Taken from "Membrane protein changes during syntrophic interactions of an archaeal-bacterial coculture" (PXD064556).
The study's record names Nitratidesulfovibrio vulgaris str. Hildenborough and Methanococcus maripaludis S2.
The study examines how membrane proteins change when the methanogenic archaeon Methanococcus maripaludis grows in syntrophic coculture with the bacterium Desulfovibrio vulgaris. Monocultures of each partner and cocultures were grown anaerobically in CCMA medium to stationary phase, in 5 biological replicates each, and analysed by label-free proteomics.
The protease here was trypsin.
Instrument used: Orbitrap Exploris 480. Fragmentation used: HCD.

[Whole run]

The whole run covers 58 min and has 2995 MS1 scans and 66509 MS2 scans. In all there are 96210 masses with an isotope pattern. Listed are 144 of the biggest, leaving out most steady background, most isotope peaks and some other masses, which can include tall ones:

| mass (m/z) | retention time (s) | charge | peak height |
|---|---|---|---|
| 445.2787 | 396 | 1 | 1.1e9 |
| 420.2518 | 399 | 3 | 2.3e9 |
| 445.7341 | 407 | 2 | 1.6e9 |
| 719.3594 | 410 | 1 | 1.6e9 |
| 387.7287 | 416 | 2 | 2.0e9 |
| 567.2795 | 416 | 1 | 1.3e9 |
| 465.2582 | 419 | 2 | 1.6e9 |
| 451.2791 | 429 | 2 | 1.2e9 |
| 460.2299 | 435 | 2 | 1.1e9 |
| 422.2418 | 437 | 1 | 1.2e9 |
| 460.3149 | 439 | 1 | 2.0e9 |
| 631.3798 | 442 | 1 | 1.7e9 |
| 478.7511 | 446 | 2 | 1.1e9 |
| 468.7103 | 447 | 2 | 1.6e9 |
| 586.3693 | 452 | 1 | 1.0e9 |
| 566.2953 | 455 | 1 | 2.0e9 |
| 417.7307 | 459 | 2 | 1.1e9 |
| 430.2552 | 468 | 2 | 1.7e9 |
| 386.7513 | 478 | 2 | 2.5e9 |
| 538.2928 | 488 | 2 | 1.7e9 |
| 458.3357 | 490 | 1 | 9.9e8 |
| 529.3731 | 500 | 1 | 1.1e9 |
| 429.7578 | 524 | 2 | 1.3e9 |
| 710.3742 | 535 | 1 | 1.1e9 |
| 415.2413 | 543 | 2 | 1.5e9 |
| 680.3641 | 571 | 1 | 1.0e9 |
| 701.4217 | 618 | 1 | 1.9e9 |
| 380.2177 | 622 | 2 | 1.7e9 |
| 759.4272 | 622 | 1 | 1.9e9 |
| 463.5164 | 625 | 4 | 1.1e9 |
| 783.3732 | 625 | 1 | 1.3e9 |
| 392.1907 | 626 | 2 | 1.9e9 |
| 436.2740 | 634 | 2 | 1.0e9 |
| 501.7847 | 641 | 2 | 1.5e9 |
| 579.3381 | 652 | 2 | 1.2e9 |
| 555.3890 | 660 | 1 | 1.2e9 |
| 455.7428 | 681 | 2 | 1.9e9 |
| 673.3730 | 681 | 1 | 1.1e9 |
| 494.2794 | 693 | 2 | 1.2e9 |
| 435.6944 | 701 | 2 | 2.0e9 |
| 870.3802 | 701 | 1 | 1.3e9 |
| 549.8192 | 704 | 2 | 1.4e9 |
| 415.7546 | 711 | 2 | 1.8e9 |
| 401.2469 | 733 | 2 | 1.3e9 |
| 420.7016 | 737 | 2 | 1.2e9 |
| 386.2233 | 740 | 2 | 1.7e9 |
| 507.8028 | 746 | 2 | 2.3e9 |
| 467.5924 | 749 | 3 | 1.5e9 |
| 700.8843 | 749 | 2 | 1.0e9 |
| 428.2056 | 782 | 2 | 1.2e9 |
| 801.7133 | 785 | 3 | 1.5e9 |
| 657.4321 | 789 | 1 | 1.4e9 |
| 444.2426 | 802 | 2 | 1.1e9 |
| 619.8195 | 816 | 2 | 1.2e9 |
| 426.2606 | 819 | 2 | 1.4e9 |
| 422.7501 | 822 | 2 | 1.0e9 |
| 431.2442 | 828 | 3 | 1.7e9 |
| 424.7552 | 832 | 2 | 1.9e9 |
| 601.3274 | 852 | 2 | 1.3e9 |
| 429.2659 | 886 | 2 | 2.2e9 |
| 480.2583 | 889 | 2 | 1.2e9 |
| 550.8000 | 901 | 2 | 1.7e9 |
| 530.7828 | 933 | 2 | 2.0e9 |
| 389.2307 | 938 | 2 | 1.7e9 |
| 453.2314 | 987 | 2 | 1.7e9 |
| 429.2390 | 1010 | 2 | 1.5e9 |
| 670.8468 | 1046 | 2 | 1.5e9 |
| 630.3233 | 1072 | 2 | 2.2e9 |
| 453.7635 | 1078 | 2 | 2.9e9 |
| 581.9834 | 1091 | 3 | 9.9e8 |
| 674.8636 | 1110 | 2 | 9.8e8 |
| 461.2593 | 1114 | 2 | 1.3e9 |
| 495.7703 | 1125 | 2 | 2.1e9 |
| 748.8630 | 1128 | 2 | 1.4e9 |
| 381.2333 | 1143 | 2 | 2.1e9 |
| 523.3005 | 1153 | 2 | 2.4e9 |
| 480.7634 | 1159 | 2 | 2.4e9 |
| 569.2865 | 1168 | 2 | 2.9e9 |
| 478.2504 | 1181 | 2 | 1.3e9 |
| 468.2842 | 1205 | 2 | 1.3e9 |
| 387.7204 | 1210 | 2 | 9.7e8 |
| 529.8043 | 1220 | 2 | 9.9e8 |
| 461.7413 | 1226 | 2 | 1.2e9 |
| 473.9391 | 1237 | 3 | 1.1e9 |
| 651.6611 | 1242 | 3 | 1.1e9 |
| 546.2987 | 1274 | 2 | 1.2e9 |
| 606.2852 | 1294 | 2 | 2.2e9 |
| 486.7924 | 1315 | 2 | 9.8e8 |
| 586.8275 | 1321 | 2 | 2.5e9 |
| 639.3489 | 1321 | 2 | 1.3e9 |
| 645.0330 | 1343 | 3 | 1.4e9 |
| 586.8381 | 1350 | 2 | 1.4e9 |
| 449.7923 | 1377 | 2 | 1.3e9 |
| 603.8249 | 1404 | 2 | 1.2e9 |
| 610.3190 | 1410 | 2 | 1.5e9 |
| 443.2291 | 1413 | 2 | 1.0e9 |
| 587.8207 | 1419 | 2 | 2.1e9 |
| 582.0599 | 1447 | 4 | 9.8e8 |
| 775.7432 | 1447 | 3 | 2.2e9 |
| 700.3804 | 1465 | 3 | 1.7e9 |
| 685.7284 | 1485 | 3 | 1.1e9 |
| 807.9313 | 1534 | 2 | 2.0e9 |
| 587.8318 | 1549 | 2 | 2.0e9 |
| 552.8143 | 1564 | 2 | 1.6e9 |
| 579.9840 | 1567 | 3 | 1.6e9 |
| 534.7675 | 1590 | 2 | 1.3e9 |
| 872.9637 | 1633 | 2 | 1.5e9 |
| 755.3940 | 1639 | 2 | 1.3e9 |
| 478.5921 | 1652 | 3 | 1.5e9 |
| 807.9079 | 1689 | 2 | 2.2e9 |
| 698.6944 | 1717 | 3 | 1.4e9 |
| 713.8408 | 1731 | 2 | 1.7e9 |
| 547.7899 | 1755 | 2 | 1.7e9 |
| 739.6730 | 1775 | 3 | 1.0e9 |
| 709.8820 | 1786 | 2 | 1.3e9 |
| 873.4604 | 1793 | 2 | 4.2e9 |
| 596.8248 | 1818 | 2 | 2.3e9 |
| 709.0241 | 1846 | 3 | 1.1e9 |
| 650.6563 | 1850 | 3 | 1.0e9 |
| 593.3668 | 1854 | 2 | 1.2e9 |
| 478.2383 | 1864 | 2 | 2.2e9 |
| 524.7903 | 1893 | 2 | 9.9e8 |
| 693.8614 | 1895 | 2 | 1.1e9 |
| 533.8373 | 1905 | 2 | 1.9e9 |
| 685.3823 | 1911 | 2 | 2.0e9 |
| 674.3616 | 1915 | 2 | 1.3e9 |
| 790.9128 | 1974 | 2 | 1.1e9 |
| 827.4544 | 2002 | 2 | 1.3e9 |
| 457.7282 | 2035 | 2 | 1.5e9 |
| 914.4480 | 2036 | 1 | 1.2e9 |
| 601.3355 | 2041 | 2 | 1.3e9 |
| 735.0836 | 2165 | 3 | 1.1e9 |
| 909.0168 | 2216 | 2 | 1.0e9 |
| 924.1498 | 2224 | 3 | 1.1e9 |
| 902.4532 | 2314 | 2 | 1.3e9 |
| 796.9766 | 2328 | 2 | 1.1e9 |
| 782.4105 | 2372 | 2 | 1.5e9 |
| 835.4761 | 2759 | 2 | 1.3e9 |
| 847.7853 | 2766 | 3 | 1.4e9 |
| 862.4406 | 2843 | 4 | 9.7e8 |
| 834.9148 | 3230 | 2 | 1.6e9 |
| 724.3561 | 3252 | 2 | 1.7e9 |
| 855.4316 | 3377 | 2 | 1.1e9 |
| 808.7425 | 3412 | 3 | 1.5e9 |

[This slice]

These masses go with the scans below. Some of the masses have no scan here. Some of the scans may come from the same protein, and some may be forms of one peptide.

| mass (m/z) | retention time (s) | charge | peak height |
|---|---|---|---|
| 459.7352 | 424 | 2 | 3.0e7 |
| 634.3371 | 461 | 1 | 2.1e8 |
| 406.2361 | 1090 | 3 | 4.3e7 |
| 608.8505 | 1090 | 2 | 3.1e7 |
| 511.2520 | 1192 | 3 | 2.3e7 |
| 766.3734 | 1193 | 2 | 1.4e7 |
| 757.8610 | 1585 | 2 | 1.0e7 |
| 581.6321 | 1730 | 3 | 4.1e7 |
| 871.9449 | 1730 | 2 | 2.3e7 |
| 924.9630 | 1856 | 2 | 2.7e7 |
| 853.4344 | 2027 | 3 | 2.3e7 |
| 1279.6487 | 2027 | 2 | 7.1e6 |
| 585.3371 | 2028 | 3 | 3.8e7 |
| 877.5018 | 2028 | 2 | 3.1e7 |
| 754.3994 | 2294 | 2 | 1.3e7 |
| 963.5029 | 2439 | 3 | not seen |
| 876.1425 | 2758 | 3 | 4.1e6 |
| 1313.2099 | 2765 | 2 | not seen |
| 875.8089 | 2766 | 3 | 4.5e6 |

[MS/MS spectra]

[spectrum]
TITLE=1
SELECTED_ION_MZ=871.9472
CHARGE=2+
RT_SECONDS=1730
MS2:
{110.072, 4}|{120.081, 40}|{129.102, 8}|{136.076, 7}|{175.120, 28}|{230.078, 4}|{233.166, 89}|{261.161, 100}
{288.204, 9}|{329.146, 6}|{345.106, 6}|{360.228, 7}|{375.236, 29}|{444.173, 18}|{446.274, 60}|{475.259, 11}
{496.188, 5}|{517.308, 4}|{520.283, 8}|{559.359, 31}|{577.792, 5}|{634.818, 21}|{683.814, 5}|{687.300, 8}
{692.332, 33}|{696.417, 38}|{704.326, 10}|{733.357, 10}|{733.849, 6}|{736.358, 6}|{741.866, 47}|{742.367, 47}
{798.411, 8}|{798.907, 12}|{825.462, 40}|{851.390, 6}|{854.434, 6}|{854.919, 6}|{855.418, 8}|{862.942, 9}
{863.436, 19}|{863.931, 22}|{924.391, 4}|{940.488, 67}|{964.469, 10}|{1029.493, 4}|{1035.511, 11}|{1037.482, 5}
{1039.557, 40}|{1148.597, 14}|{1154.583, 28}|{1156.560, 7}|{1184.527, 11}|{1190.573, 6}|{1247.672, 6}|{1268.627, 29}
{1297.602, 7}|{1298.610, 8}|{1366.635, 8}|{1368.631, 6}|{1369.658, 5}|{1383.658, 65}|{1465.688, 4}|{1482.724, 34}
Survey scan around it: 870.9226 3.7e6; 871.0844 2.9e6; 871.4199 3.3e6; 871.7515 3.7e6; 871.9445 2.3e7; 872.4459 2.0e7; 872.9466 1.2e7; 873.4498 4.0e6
Labelled peaks:
b2	261.16
a2	233.17
y8	940.49
y12	1383.66
y4	446.27
y13 2+ 13C	742.37
y13 2+	741.87
y9	1039.56
immonium F	120.08
y7	825.46
y6	696.42
y13	1482.72
y12 2+	692.33
y5	559.36
y11	1268.63
y3	375.24
y10	1154.58
y1	175.12
precursor-NH3 2+ 13C	863.93
y11 2+	634.82
precursor-NH3 2+	863.44
internal VDND	444.17
y14 2+ 13C	798.91
b10	1184.53
b4	475.26
b6	704.33
y13-NH3 2+	733.36
precursor-H2O 2+	862.94
y2	288.20
y14 2+	798.41
b11 13C	1298.61
y12-NH3	1366.64
b6-NH3	687.30
y9 2+	520.28
b3	360.23
b11	1297.60
internal DND	345.11
internal VDN	329.15
y12-NH3 2+	683.81
y10 2+	577.79
internal DN	230.08
immonium H	110.07
y13-NH3	1465.69
Sequence: FLVDNDVDEHIASIR
Confidence: 0.99
Close rivals: none close
Source protein: Aminotransferase, classes I and II (DVU_2364, Q729I6, Nitratidesulfovibrio vulgaris)

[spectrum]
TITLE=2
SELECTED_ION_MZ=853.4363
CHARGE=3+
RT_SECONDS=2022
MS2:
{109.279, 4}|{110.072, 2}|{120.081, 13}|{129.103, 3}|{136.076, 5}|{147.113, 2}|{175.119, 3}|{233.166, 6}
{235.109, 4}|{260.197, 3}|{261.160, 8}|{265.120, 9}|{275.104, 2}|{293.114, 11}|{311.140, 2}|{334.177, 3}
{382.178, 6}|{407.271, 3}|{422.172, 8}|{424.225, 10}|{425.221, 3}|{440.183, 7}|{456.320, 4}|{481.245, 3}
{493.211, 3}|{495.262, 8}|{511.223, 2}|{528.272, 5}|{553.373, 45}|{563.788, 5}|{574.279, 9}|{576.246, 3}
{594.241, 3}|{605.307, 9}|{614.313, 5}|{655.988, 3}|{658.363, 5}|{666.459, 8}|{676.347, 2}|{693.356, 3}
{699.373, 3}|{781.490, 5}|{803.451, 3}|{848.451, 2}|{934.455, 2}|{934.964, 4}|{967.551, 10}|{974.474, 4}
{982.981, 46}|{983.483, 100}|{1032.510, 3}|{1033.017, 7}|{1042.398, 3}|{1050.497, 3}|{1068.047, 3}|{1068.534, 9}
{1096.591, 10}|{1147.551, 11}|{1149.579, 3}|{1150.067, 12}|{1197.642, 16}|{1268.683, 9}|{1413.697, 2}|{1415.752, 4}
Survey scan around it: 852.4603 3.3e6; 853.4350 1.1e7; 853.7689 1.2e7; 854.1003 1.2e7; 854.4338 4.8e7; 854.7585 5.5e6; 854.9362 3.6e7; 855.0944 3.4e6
Labelled peaks:
y17 2+ 13C	983.48
y17 2+	982.98
immonium F	120.08
b3	424.23
b2	261.16
b4	495.26
y18 2+ 13C	1033.02
a2	233.17
internal FYA	382.18
y5	658.36
immonium Y	136.08
y16 2+ 13C	934.96
y17-NH3 2+	974.47
y18 2+	1032.51
y19 2+	1068.05
y20 2+	1149.58
internal YAV	334.18
y1	175.12
internal FYAV	481.25
y16 2+	934.46
Sequence: LFYAVPSFQNPSGITYDEPTRR
Confidence: 0.90
Close rivals: none close
Source protein: Aminotransferase, classes I and II (DVU_2364, Q729I6, Nitratidesulfovibrio vulgaris)
Likely co-fragmented peptide: EYFATEDADIPPVLK, charge 2, m/z 854.43; its peaks: y1 147.11, y2 260.20, b2 293.11, b3 440.18, y4 456.32, b4 511.22, y5 553.37, y6 666.46, y7 781.49, y9 967.55, b9 1042.40, y10 1096.59, y11 1197.64, y12 1268.68, y13 1415.75

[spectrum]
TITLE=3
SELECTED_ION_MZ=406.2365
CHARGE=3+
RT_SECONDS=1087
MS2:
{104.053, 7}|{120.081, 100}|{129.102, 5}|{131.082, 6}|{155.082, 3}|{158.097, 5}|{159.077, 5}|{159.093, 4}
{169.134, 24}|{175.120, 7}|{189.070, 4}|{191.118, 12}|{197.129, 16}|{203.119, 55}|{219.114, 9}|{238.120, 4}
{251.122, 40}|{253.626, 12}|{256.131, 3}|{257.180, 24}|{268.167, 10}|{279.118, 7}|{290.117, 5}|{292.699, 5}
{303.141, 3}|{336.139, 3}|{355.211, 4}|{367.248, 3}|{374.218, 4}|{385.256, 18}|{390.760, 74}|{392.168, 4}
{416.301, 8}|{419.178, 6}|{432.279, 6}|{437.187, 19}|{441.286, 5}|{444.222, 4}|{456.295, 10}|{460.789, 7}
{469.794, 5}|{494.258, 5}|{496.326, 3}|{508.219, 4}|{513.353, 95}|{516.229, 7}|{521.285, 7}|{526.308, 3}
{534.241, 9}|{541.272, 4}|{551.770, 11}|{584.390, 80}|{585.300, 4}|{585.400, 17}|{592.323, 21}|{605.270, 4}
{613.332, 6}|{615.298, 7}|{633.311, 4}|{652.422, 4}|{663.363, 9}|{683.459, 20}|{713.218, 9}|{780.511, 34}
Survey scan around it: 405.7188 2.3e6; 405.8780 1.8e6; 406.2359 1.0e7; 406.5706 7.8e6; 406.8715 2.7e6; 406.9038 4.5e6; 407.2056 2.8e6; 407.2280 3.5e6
Labelled peaks:
immonium F	120.08
y4	513.35
y5	584.39
y7 2+	390.76
a2	251.12
y7	780.51
y4 2+	257.18
internal PV-CO	169.13
y6	683.46
b4	437.19
internal PV	197.13
internal PVA	268.17
b5	534.24
y3	416.30
b2	279.12
y9-H2O 2+	460.79
b6-H2O	615.30
b5-H2O	516.23
immonium M	104.05
b4-H2O	419.18
y8-H2O 2+	432.28
internal GT-CO	131.08
internal GT	159.08
internal MGT	290.12
y8 2+	441.29
y5 2+	292.70
y1-H2O	129.10
y9 2+	469.79
b6	633.31
internal MG	189.07
internal GTP-H2O	238.12
internal PIR	367.25
y10-H2O 2+	526.31
b3	336.14
internal GTP	256.13
y4-NH3	496.33
Sequence: FMGTPVAPIRK
Confidence: 0.99
Close rivals: none close
Source protein: Aminotransferase, classes I and II (DVU_2364, Q729I6, Nitratidesulfovibrio vulgaris)

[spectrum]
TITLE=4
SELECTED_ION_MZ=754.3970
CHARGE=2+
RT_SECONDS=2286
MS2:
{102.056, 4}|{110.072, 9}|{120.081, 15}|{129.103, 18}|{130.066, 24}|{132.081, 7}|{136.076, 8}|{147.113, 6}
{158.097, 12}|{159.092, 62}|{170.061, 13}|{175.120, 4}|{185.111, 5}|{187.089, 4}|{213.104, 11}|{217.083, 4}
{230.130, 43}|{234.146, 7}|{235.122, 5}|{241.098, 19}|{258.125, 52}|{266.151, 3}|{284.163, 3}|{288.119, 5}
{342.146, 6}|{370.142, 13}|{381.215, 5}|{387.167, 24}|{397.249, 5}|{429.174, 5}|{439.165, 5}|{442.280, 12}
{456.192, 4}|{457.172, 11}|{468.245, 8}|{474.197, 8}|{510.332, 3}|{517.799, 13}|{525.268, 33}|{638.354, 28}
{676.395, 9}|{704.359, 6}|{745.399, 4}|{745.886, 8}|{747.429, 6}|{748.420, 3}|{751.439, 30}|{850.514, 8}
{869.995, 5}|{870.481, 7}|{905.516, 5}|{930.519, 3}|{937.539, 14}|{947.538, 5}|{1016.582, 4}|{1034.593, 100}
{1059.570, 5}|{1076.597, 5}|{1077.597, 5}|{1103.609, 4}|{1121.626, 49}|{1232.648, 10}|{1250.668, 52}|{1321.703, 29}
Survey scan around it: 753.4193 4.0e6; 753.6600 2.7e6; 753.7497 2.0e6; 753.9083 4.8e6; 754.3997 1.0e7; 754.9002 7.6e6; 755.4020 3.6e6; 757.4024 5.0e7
Labelled peaks:
y10	1034.59
immonium W	159.09
b2	258.13
y12	1250.67
y11	1121.63
a2	230.13
y5	525.27
y7	751.44
y13	1321.70
y6	638.35
b3	387.17
y1-H2O	129.10
immonium F	120.08
y9	937.54
y10 2+	517.80
y12-H2O	1232.65
precursor-NH3 2+	745.89
b4	474.20
y4	468.25
y8	850.51
y2	234.15
y1	147.11
y3	381.22
internal PSVL	397.25
internal AES	288.12
y10-H2O	1016.58
immonium E	102.06
y11-H2O	1103.61
internal ES	217.08
b4-H2O	456.19
internal PSV-H2O	266.15
internal PSV	284.16
internal PSVLL	510.33
Sequence: WAESPSVLLGSFSK
Confidence: 0.99
Close rivals: none close
Source protein: Aminotransferase, classes I and II (DVU_2364, Q729I6, Nitratidesulfovibrio vulgaris)

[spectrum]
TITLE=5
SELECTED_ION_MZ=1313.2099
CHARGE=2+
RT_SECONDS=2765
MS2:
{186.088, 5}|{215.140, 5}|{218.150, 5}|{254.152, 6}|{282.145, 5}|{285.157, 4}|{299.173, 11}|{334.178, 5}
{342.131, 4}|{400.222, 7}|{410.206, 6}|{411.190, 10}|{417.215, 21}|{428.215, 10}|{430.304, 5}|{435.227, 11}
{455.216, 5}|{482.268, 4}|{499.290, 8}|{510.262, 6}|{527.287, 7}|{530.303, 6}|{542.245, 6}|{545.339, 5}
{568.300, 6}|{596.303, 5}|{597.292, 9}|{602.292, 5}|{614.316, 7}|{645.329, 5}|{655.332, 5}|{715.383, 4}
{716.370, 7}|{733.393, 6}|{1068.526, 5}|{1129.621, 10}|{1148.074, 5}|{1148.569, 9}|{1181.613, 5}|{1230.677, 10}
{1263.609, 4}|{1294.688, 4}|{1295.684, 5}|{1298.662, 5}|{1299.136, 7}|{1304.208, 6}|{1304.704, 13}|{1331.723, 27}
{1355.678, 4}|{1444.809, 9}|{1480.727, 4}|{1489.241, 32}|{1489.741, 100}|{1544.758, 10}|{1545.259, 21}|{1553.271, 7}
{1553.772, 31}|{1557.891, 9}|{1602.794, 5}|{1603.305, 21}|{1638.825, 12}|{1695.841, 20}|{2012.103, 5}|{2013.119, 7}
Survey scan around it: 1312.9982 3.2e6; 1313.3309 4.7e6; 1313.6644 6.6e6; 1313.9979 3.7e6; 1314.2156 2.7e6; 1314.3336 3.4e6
Labelled peaks:
y13	1331.72
precursor-NH3 2+	1304.70
b3	299.17
b4	428.22
y11	1129.62
y12	1230.68
b4-NH3	411.19
y15	1557.89
y14	1444.81
b6-NH3	597.29
a5	499.29
b6	614.32
y19 13C	2013.12
b5	527.29
a4	400.22
b5-NH3	510.26
internal PDEIL	568.30
precursor-H2O 2+	1304.21
b4-H2O	410.21
b11	1181.61
internal PDEI	455.22
b2	186.09
y19	2012.10
b10	1068.53
y4	430.30
b12 13C	1295.68
b3-NH3	282.15
y2	218.15
b6-H2O	596.30
internal PDE	342.13
b12	1294.69
Sequence: QGIEVSPDEILITTGSQQALDLVAK
Confidence: 0.99
Close rivals: none close
Source protein: Aminotransferase, classes I and II (DVU_2364, Q729I6, Nitratidesulfovibrio vulgaris)

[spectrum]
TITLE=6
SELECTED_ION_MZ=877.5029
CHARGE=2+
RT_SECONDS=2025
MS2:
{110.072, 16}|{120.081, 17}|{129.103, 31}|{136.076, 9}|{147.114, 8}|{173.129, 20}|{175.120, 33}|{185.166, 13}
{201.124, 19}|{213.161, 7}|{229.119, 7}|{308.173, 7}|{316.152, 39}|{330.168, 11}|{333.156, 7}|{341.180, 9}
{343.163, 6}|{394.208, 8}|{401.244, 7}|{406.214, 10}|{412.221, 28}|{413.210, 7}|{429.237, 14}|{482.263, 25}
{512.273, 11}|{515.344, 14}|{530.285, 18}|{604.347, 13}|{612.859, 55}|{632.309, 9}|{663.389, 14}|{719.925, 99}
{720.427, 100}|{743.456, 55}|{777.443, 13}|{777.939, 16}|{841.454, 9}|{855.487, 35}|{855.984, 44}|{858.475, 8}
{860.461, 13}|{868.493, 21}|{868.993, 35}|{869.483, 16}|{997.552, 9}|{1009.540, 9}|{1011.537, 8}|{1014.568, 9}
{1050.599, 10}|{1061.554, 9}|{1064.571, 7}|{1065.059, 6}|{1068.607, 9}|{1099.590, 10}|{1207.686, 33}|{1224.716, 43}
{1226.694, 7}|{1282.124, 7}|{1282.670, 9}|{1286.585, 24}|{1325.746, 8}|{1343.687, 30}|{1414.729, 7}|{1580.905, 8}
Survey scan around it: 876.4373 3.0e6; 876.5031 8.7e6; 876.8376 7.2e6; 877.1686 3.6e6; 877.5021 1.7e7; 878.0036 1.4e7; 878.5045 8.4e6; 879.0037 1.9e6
Labelled peaks:
y13 2+ 13C	720.43
y13 2+	719.93
y6	743.46
y11 2+	612.86
y11	1224.72
b3	316.15
precursor-NH3 2+	868.99
y1	175.12
y11-NH3	1207.69
internal PLGVD	482.26
precursor-H2O 2+	868.49
a2	173.13
b2	201.12
b5	530.29
y14 2+ 13C	777.94
y4	515.34
y12 2+	663.39
b4	429.24
y14 2+	777.44
y11-NH3 2+	604.35
internal DLT	330.17
b5-H2O	512.27
y9	1014.57
y7-NH3	841.45
y9-NH3	997.55
y7	858.48
y12	1325.75
b10	1011.54
internal DL	229.12
a4	401.24
Sequence: TVDLTPLGVDVEALRR
Confidence: 0.99
Close rivals: none close
Source protein: Aminotransferase, classes I and II (DVU_2364, Q729I6, Nitratidesulfovibrio vulgaris)

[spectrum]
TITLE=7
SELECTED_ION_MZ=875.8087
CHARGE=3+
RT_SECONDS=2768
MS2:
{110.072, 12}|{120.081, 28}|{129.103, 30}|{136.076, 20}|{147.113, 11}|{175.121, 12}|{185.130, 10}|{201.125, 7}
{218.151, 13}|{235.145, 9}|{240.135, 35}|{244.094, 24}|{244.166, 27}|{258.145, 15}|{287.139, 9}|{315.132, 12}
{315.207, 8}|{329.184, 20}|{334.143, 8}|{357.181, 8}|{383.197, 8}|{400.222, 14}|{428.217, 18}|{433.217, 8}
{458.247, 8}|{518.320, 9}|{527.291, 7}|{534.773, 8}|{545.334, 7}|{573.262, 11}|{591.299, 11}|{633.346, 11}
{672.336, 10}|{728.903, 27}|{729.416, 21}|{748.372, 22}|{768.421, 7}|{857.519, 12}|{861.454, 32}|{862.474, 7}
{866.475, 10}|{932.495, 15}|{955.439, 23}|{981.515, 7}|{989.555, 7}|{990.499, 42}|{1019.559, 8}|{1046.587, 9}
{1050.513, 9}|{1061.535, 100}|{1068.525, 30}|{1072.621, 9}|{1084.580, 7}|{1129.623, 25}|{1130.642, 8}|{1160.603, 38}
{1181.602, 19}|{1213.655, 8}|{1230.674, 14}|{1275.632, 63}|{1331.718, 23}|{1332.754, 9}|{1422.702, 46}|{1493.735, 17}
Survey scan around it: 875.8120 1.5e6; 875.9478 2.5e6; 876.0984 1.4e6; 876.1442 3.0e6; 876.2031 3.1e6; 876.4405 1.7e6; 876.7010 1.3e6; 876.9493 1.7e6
The same neutral mass as scan 5, in a different charge state and at about the same time. Shared peaks include scan 5's b4, b5, b10, b11, y2, y11, y12 and y13.
Labelled peaks:
y1-H2O	129.10
b10	1068.53
y11	1129.62
y13	1331.72
b9	955.44
b11	1181.60
b4	428.22
y12	1230.67
a4	400.22
y2	218.15
y8	857.52
y1	147.11
b10-H2O	1050.51
y10	1072.62
y12-NH3	1213.66
y2-NH3	201.13
b5	527.29
y5	545.33
Sequence: QGIEVSPDEILITTGSQQALDLVAK
Confidence: 0.98
Close rivals: none close
Source protein: Aminotransferase, classes I and II (DVU_2364, Q729I6, Nitratidesulfovibrio vulgaris)
Likely co-fragmented peptide: GTVAFDVAELDDMVLR, charge 2, m/z 875.95; its peaks: y1 175.12, b3 258.15, b4 329.18, y5 633.35, y6 748.37, y7 861.45, y8 990.50, y9 1061.54, y10 1160.60, y11 1275.63, y12 1422.70, y13 1493.74

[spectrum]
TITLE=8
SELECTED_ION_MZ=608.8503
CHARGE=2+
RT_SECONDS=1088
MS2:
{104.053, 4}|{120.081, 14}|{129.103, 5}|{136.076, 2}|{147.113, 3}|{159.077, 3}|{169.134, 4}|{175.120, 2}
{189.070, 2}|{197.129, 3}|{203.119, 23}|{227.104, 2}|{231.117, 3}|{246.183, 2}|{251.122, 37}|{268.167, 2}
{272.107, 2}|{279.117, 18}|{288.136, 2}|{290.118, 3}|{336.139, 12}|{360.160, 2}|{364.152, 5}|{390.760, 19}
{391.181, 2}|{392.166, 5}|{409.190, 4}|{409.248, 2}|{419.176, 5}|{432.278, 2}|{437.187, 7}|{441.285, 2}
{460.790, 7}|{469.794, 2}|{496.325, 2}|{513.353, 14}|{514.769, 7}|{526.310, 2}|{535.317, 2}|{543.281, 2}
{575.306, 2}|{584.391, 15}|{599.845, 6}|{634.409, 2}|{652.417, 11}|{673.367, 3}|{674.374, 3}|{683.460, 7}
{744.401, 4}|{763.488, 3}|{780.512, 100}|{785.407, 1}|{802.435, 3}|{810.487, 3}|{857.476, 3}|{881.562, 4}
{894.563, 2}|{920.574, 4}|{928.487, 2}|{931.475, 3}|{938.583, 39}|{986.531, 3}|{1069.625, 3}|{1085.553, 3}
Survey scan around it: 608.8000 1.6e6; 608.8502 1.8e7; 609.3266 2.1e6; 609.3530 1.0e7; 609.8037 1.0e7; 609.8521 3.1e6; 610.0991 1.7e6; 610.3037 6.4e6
The same neutral mass as scan 3, in a different charge state and at about the same time. Shared peaks include scan 3's b4, y4, y5, y6, y7, y7 2+, y8 2+ and y9 2+.
Labelled peaks:
y7	780.51
y9	938.58
a2	251.12
y7 2+	390.76
b2	279.12
y5	584.39
immonium F	120.08
y4	513.35
b3	336.14
y6	683.46
y9-H2O 2+	460.79
b4	437.19
precursor-H2O 2+	599.85
b4-H2O	419.18
y1-H2O	129.10
a4	409.19
y9-H2O	920.57
y8	881.56
internal PV-CO	169.13
immonium M	104.05
y10	1069.63
internal GT	159.08
y1	147.11
y7-NH3	763.49
internal PV	197.13
internal MGT	290.12
y8 2+	441.29
y10 2+	535.32
y10-H2O 2+	526.31
internal PVA	268.17
y8-H2O 2+	432.28
y4-NH3	496.33
y9 2+	469.79
internal PVAPIR	634.41
internal MGT-H2O	272.11
Sequence: FMGTPVAPIRK
Confidence: 0.99
Close rivals: none close
Source protein: Aminotransferase, classes I and II (DVU_2364, Q729I6, Nitratidesulfovibrio vulgaris)
Likely co-fragmented peptide: MGPEQVEEVAK, charge 2, m/z 608.80; its peaks: b2 189.07, y5 575.31, y6 674.37, y7 802.44, y8 931.48, y10 1085.55

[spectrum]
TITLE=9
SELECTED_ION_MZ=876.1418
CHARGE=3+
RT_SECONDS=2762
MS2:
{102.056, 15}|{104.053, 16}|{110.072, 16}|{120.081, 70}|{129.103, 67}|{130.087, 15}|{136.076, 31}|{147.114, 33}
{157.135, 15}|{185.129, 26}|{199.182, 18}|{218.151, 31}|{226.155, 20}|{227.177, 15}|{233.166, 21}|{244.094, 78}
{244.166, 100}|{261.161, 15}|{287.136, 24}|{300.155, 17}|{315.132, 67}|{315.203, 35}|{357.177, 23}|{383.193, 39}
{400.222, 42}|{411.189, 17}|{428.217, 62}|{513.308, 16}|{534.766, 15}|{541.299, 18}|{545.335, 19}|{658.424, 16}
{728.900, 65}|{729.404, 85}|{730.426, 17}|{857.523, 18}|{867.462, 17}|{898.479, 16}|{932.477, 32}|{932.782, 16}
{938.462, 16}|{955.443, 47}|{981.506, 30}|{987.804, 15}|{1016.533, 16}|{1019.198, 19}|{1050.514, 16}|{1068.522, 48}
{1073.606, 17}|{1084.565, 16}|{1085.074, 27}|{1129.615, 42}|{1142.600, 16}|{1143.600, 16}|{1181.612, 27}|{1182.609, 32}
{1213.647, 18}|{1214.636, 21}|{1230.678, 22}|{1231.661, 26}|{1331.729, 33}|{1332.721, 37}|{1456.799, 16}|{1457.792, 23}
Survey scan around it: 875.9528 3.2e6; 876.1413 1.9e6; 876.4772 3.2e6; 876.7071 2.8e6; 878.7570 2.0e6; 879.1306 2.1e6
Labelled peaks:
y1-H2O	129.10
b4	428.22
b10	1068.52
b9	955.44
y11	1129.62
a4	400.22
y13 13C	1332.72
y13	1331.73
y1	147.11
b11 13C	1182.61
y2	218.15
b11	1181.61
y12	1230.68
y5	545.34
y12-NH3	1213.65
y8	857.52
b4-NH3	411.19
internal GIE	300.16
y6	658.42
b10-H2O	1050.51
immonium E	102.06
y1-NH3	130.09
Sequence: QGIEVSPDEILITTGSQQALDLVAK at M+1
Confidence: 0.95
Close rivals: none close
Source protein: Aminotransferase, classes I and II (DVU_2364, Q729I6, Nitratidesulfovibrio vulgaris)

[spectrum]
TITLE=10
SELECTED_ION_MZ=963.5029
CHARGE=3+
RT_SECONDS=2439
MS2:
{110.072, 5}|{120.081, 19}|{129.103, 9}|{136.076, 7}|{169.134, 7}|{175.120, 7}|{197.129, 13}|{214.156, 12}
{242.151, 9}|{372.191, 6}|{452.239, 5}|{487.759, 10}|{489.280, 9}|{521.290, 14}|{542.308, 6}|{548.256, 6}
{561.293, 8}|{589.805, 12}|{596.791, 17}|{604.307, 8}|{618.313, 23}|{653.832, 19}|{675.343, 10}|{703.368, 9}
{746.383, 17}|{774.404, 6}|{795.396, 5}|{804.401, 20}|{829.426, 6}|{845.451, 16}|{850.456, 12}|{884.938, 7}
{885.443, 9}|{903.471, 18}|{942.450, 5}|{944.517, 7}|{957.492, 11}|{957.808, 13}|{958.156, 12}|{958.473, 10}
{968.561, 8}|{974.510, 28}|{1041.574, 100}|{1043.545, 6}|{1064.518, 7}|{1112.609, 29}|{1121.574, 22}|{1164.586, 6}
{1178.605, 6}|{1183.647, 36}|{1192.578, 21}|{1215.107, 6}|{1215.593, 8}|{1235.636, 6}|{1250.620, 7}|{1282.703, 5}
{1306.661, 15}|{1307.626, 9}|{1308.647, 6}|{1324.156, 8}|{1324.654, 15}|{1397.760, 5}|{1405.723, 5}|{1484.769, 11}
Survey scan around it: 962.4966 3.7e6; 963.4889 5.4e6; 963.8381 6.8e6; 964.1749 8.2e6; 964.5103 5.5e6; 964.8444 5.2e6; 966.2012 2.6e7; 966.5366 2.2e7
Labelled peaks: nothing assigned
Sequence: unidentified

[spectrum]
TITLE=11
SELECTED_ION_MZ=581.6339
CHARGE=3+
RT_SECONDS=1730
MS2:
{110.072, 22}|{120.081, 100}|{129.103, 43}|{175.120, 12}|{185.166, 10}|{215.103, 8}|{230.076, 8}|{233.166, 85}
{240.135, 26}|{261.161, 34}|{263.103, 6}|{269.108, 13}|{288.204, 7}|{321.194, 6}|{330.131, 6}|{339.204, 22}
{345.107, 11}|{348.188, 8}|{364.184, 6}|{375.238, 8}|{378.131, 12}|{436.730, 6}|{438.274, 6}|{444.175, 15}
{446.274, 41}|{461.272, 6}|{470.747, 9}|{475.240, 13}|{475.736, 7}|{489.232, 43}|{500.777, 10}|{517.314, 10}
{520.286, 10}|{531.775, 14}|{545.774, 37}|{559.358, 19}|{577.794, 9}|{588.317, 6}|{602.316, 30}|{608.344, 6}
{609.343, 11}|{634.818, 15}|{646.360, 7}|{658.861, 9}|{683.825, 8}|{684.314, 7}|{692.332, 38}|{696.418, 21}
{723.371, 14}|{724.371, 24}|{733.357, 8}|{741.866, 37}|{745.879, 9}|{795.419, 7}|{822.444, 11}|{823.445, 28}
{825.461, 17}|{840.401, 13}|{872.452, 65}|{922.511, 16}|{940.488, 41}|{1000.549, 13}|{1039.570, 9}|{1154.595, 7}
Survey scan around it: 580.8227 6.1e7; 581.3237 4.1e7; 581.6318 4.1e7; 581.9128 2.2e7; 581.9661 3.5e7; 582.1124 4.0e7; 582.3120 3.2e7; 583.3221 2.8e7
Same neutral mass as scan 1, at another charge and at about the same time. Shared peaks include scan 1's y7, y8, y9 2+, y10, y10 2+, y11 2+, y12 2+ and y13 2+.
Labelled peaks:
immonium F	120.08
a2	233.17
y8	940.49
y4	446.27
y12 2+	692.33
y13 2+	741.87
b2	261.16
immonium H	110.07
y6	696.42
y5	559.36
y7	825.46
internal VDND	444.18
y11 2+	634.82
y1	175.12
internal DND	345.11
y9 2+	520.29
y8 2+	470.75
y10 2+	577.79
y12-NH3 2+	683.83
internal VD	215.10
y3	375.24
internal DN	230.08
y13-NH3 2+	733.36
y2	288.20
y10	1154.60
internal DVD	330.13
Sequence: FLVDNDVDEHIASIR
Confidence: 0.99
Close rivals: none close
Source protein: Aminotransferase, classes I and II (DVU_2364, Q729I6, Nitratidesulfovibrio vulgaris)
Likely co-fragmented peptide: MHSHPLHHLLIVDDFLKPEEAGTLR, charge 5, m/z 581.91; its peaks: b2 269.11, y5 517.31, b7 840.40, y8 872.45, y9 1000.55

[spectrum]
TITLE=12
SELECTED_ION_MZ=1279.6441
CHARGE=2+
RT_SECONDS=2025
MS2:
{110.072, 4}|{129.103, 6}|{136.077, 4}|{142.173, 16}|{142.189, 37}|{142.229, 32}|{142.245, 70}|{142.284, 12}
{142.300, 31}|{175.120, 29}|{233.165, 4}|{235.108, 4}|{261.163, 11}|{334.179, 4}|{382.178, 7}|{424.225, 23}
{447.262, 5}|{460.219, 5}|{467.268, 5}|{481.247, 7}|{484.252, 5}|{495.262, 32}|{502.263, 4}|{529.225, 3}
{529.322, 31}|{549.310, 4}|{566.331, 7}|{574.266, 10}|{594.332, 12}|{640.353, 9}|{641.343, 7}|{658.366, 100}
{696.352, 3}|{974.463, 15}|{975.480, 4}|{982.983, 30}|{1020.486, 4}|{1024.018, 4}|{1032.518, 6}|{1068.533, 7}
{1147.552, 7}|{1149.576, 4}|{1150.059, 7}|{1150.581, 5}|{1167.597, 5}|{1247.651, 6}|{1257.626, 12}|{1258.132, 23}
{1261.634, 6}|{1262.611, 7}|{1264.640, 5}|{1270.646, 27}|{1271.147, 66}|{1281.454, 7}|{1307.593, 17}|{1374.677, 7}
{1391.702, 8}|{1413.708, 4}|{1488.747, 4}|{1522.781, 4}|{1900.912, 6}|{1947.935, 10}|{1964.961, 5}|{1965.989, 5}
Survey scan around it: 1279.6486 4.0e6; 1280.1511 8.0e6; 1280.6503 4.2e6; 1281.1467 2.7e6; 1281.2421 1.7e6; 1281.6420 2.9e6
The same neutral mass as scan 2, at another charge and at about the same time. The peaks in common include that scan's b2, b3, b4, y1, y5, y17 2+, y18 2+ and y20 2+.
Labelled peaks:
y5	658.37
precursor-NH3 2+	1271.15
b4	495.26
y4	529.32
y17 2+	982.98
y1	175.12
precursor-H2O 2+	1270.65
b3	424.23
y17-NH3 2+	974.46
b5	594.33
b2	261.16
internal PSFQN	574.27
y17-NH3	1947.94
y5-H2O	640.35
y12	1391.70
y12-NH3	1374.68
internal FYA	382.18
internal FYAV	481.25
y5-NH3	641.34
b17	1900.91
y18 2+	1032.52
internal PSFQ	460.22
y17	1964.96
a4	467.27
y9	1150.58
b11	1264.64
b10	1167.60
internal EPTR	484.25
y20 2+	1149.58
a2	233.17
y18-NH3 2+	1024.02
internal YAV	334.18
immonium Y	136.08
internal YA	235.11
y8-NH3	1020.49
y12 2+	696.35
Sequence: LFYAVPSFQNPSGITYDEPTRR
Confidence: 0.90
Close rivals: none close
Source protein: Aminotransferase, classes I and II (DVU_2364, Q729I6, Nitratidesulfovibrio vulgaris)

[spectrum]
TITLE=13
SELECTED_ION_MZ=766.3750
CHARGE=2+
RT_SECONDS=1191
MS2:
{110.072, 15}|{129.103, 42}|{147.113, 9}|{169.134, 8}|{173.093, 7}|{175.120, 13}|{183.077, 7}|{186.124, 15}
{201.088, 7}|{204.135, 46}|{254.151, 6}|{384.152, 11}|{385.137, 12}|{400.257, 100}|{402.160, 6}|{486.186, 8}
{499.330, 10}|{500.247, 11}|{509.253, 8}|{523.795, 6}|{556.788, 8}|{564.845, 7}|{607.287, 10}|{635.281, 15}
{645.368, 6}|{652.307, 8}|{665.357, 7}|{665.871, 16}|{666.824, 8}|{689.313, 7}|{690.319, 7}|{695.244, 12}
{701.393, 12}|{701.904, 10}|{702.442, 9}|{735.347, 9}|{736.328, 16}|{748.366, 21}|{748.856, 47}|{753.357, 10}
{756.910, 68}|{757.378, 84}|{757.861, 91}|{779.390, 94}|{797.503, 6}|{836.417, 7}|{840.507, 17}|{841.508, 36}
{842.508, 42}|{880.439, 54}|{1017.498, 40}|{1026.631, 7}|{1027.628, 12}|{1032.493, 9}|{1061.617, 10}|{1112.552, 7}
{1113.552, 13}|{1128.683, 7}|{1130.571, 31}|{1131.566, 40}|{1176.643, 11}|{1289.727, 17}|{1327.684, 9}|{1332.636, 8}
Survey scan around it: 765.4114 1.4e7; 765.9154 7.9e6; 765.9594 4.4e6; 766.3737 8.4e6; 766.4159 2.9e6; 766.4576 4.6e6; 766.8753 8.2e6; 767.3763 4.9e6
Labelled peaks:
y6	779.39
precursor-NH3 2+	757.86
y7	880.44
y8	1017.50
b7-NH3	736.33
immonium H	110.07
b6-NH3	635.28
y1	175.12
y9-NH3	1113.55
b4-NH3	385.14
y8-H2O 2+	500.25
b4-H2O	384.15
b7	753.36
b7-H2O	735.35
b6	652.31
y9-H2O 2+	556.79
y11	1332.64
y11 2+	666.82
y8 2+	509.25
b2-NH3	183.08
b4	402.16
Sequence: QASDLHTPMFTQR
Confidence: 0.99
Close rivals: none close
Source protein: Aminotransferase, classes I and II (DVU_2364, Q729I6, Nitratidesulfovibrio vulgaris)
Likely co-fragmented peptide: KILDTYANIRPVK, charge 2, m/z 765.96; its peaks: y1 147.11, y7 797.50, y9 1061.62, y10 1176.64, y11 1289.73

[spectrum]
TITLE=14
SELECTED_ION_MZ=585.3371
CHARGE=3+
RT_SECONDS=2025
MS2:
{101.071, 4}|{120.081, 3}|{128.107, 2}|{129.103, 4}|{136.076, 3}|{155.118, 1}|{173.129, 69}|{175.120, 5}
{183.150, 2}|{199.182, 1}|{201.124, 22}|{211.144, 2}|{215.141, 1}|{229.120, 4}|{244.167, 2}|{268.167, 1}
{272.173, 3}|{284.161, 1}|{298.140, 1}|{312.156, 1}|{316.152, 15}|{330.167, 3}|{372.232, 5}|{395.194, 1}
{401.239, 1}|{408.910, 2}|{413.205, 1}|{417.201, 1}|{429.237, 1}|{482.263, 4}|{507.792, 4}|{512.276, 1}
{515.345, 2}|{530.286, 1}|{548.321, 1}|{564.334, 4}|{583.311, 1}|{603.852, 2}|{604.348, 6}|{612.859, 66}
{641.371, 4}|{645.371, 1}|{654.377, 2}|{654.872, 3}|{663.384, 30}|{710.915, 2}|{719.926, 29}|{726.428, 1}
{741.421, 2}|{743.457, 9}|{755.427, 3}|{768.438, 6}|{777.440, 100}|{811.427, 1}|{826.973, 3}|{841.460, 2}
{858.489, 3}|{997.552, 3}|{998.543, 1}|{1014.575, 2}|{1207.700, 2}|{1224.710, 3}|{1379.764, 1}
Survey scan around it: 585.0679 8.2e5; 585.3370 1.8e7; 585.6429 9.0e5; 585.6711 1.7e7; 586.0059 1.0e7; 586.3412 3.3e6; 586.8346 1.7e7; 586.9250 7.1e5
Same neutral mass as scan 6, at another charge and at about the same time. Shared peaks include that scan's y6, y7, y9, y11, y11 2+, y12 2+, y13 2+ and y14 2+.
Labelled peaks:
y14 2+	777.44
a2	173.13
y11 2+	612.86
y12 2+	663.38
y13 2+	719.93
b2	201.12
b3	316.15
y6	743.46
y14-H2O 2+	768.44
y11-NH3 2+	604.35
y6 2+	372.23
y1	175.12
internal PLGVD	482.26
internal DL	229.12
y9 2+	507.79
y10 2+	564.33
internal DLT	330.17
y12-NH3 2+	654.87
y9-NH3	997.55
y11	1224.71
y7	858.49
y15 2+	826.97
y4	515.35
y12-H2O 2+	654.38
y13-H2O 2+	710.92
y9	1014.58
y7-NH3	841.46
internal PL-CO	183.15
y11-H2O 2+	603.85
internal PL	211.14
a4	401.24
b3-H2O	298.14
b4	429.24
internal DLT-H2O	312.16
y6-NH3	726.43
b5-H2O	512.28
b5	530.29
internal LT	215.14
internal PLG	268.17
Sequence: TVDLTPLGVDVEALRR
Confidence: 0.99
Close rivals: none close
Source protein: Aminotransferase, classes I and II (DVU_2364, Q729I6, Nitratidesulfovibrio vulgaris)

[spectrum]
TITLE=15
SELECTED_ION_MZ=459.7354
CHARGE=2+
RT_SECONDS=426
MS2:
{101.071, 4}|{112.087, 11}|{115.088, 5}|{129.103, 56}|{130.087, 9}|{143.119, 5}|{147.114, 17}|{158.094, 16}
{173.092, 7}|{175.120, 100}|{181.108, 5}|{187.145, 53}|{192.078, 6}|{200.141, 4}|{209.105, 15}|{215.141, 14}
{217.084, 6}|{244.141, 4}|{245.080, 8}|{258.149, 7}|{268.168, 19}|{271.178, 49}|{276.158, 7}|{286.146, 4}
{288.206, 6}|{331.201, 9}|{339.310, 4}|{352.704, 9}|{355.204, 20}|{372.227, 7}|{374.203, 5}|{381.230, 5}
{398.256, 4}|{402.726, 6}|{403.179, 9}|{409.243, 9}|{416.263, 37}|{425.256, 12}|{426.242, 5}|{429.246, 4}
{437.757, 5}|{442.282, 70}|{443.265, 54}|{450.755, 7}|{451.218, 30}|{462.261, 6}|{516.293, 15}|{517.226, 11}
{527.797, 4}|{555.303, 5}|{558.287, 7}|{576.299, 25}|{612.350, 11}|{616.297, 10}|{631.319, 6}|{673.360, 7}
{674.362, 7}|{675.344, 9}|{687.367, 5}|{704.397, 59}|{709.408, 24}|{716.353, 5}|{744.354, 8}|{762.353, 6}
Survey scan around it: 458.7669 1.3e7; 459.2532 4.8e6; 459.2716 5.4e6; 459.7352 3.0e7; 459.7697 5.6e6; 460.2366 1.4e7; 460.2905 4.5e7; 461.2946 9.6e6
Labelled peaks:
y1	175.12
precursor-NH3 2+	451.22
y1-NH3	158.09
y4	516.29
immonium R-NH3	112.09
b4	517.23
b5	616.30
b3	403.18
b6	744.35
y6	762.35
y5	631.32
a6	716.35
y2-NH3	286.15
immonium Q	101.07
Sequence: RMDNVQR
Confidence: 0.99
Close rivals: none close
Source protein: Aminotransferase, classes I and II (DVU_2364, Q729I6, Nitratidesulfovibrio vulgaris)

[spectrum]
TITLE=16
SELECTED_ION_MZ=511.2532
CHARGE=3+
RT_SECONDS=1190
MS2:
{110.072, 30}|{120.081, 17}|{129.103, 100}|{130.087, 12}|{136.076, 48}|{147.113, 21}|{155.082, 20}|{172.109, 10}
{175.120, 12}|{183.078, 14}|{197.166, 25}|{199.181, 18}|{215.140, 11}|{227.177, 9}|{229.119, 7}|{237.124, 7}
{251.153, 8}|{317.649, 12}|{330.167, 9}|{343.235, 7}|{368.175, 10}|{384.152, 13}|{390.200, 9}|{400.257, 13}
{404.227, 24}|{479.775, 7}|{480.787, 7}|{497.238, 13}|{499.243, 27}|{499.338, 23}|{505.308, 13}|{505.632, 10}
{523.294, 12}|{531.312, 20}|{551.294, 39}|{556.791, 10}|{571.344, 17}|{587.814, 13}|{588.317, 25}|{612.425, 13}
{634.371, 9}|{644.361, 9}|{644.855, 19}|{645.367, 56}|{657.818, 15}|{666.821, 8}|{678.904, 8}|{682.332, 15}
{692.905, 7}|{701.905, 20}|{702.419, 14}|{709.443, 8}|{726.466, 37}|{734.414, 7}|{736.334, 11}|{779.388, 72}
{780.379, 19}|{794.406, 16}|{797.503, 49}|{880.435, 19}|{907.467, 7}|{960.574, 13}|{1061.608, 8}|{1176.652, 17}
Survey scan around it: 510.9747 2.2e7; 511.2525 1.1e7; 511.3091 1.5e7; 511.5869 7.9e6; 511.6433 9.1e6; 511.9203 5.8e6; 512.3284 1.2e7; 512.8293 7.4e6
The same neutral mass as scan 13, at another charge and at about the same time. Recurring here: that scan's y1, y6, y7 and y11 2+.
Labelled peaks:
y6	779.39
y4	551.29
immonium H	110.07
y3	404.23
y7	880.44
immonium F	120.08
y11-H2O 2+	657.82
y5	682.33
b2-NH3	183.08
b4-H2O	384.15
b5-H2O	497.24
b6-H2O 2+	317.65
y1	175.12
b7-NH3	736.33
y9-H2O 2+	556.79
a2	172.11
b7-H2O 2+	368.18
y6 2+	390.20
y11 2+	666.82
Sequence: QASDLHTPMFTQR
Confidence: 0.99
Close rivals: none close
Source protein: Aminotransferase, classes I and II (DVU_2364, Q729I6, Nitratidesulfovibrio vulgaris)
Likely co-fragmented peptide: KILDTYANIRPVK, charge 3, m/z 510.98; its peaks: y1 147.11, y3 343.24, y4 499.34, b5 571.34, y6 726.47, b6 734.41, y7 797.50, y9 1061.61

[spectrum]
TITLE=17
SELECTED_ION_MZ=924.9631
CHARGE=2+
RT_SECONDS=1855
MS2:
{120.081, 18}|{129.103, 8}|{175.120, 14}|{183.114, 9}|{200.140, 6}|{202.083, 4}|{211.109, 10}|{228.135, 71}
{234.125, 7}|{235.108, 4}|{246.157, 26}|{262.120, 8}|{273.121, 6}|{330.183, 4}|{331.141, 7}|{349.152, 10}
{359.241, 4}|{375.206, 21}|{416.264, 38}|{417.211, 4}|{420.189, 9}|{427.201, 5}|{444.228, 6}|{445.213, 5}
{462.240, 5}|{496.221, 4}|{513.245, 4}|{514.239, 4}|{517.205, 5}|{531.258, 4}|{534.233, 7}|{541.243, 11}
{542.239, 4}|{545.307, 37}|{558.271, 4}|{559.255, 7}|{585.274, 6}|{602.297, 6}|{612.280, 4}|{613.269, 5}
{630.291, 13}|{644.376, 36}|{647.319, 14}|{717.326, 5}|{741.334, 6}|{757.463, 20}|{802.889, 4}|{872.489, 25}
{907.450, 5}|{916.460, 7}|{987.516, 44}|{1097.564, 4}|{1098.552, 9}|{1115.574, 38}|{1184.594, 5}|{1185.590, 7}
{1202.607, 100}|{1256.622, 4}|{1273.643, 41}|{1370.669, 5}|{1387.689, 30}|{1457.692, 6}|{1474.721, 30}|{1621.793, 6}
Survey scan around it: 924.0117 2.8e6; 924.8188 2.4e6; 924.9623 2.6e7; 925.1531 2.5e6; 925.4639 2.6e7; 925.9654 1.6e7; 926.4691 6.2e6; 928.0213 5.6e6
Labelled peaks:
y11	1202.61
b2	228.14
y9	987.52
y12	1273.64
y4	416.26
y10	1115.57
y5	545.31
y6	644.38
y13	1387.69
y14	1474.72
y2	246.16
y8	872.49
b3	375.21
y7	757.46
immonium F	120.08
y1	175.12
b6	647.32
b6-NH3	630.29
internal NFS	349.15
b2-NH3	211.11
y10-NH3	1098.55
internal FSNA	420.19
internal NF	262.12
y11-NH3	1185.59
internal NFS-H2O	331.14
b5-NH3	559.26
internal NF-CO	234.13
b4-H2O	444.23
y14-NH3	1457.69
y15	1621.79
internal SNA	273.12
a2	200.14
y11-H2O	1184.59
y13-NH3	1370.67
b4	462.24
b4-NH3	445.21
b7-NH3	717.33
b5-H2O	558.27
y15-NH3 2+	802.89
internal FS	235.11
internal SN	202.08
y3	359.24
y12-NH3	1256.62
y10-H2O	1097.56
Sequence: LNFSNASQDDIVEGIAR
Confidence: 0.99
Close rivals: none close
Source protein: Aminotransferase, classes I and II (DVU_2364, Q729I6, Nitratidesulfovibrio vulgaris)

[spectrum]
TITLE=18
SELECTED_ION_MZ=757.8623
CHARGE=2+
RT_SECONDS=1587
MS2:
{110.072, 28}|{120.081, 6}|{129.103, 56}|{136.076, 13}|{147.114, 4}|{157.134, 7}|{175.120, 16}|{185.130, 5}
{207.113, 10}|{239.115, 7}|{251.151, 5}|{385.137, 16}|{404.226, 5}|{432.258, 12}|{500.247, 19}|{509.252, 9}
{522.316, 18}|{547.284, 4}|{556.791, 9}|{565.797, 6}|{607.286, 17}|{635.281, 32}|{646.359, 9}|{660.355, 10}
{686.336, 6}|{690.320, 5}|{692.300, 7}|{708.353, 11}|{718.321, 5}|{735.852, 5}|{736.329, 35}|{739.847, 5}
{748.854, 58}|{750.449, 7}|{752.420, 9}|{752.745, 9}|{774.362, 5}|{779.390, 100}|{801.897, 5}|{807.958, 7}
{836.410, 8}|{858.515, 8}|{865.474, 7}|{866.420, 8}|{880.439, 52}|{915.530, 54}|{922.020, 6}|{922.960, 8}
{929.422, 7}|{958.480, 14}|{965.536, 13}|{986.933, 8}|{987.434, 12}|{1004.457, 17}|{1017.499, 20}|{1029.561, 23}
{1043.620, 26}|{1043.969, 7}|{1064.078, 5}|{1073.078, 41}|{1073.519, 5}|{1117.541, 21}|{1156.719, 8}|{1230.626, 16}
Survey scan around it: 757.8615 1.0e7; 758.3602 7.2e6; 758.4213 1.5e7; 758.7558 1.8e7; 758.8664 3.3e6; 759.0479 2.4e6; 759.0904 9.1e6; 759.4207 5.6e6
Relative to scan 13, this peptide measures about 17.03 Da lighter. The peaks in common include that scan's y1, y6, y7, y8 and y8 2+. Moved by the same mass: scan 13's b4 to 385.14, b6 to 635.28, b7 to 736.33.
Labelled peaks:
y6	779.39
precursor-H2O 2+	748.85
y7	880.44
b7	736.33
b6	635.28
immonium H	110.07
y8	1017.50
y8-H2O 2+	500.25
a6	607.29
y1	175.12
b4	385.14
y8 2+	509.25
y9-H2O 2+	556.79
internal HT	239.12
y9 2+	565.80
immonium F	120.08
internal LH	251.15
y3	404.23
b7-H2O	718.32
Sequence: (-17.03)-QASDLHTPMFTQR
Confidence: 0.99
Close rivals: none close
Source protein: Aminotransferase, classes I and II (DVU_2364, Q729I6, Nitratidesulfovibrio vulgaris)
Likely co-fragmented peptide: KSGASIDDTELIKGVLVDKER, charge 3, m/z 758.42; its peaks: y3 432.26, y4 547.28, y5 646.36, b8 774.36, y8 915.53, b10 1004.46, y9 1043.62, b11 1117.54, b12 1230.63

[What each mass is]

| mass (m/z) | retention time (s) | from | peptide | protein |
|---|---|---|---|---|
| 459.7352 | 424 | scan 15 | RMDNVQR | Aminotransferase, classes I and II (Q729I6) |
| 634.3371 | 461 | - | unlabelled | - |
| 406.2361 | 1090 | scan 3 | FMGTPVAPIRK | Aminotransferase, classes I and II (Q729I6) |
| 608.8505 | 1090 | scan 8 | FMGTPVAPIRK | Aminotransferase, classes I and II (Q729I6) |
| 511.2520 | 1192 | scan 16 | QASDLHTPMFTQR | Aminotransferase, classes I and II (Q729I6) |
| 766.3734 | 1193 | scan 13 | QASDLHTPMFTQR | Aminotransferase, classes I and II (Q729I6) |
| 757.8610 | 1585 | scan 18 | (-17.03)-QASDLHTPMFTQR | Aminotransferase, classes I and II (Q729I6) |
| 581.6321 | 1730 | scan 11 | FLVDNDVDEHIASIR | Aminotransferase, classes I and II (Q729I6) |
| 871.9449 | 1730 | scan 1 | FLVDNDVDEHIASIR | Aminotransferase, classes I and II (Q729I6) |
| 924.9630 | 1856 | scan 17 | LNFSNASQDDIVEGIAR | Aminotransferase, classes I and II (Q729I6) |
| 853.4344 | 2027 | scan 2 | LFYAVPSFQNPSGITYDEPTRR | Aminotransferase, classes I and II (Q729I6) |
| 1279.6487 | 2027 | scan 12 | LFYAVPSFQNPSGITYDEPTRR | Aminotransferase, classes I and II (Q729I6) |
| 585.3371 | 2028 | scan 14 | TVDLTPLGVDVEALRR | Aminotransferase, classes I and II (Q729I6) |
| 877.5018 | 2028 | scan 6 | TVDLTPLGVDVEALRR | Aminotransferase, classes I and II (Q729I6) |
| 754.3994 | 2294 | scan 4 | WAESPSVLLGSFSK | Aminotransferase, classes I and II (Q729I6) |
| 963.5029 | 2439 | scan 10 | unlabelled | - |
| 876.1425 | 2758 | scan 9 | QGIEVSPDEILITTGSQQALDLVAK at M+1 | Aminotransferase, classes I and II (Q729I6) |
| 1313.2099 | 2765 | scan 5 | QGIEVSPDEILITTGSQQALDLVAK | Aminotransferase, classes I and II (Q729I6) |
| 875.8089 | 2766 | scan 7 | QGIEVSPDEILITTGSQQALDLVAK | Aminotransferase, classes I and II (Q729I6) |

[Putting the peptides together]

- Scans 1, 2, 3, 4, 5, 6, 7, 8, 9, 11, 12, 13, 14, 15, 16, 17 and 18: 9 peptides of Aminotransferase, classes I and II (DVU_2364, Q729I6, Nitratidesulfovibrio vulgaris). These scans cover residues 6-12, 83-107, 139-154, 161-182, 206-230, 256-268, 273-287 and 361-377 of its 388 residues.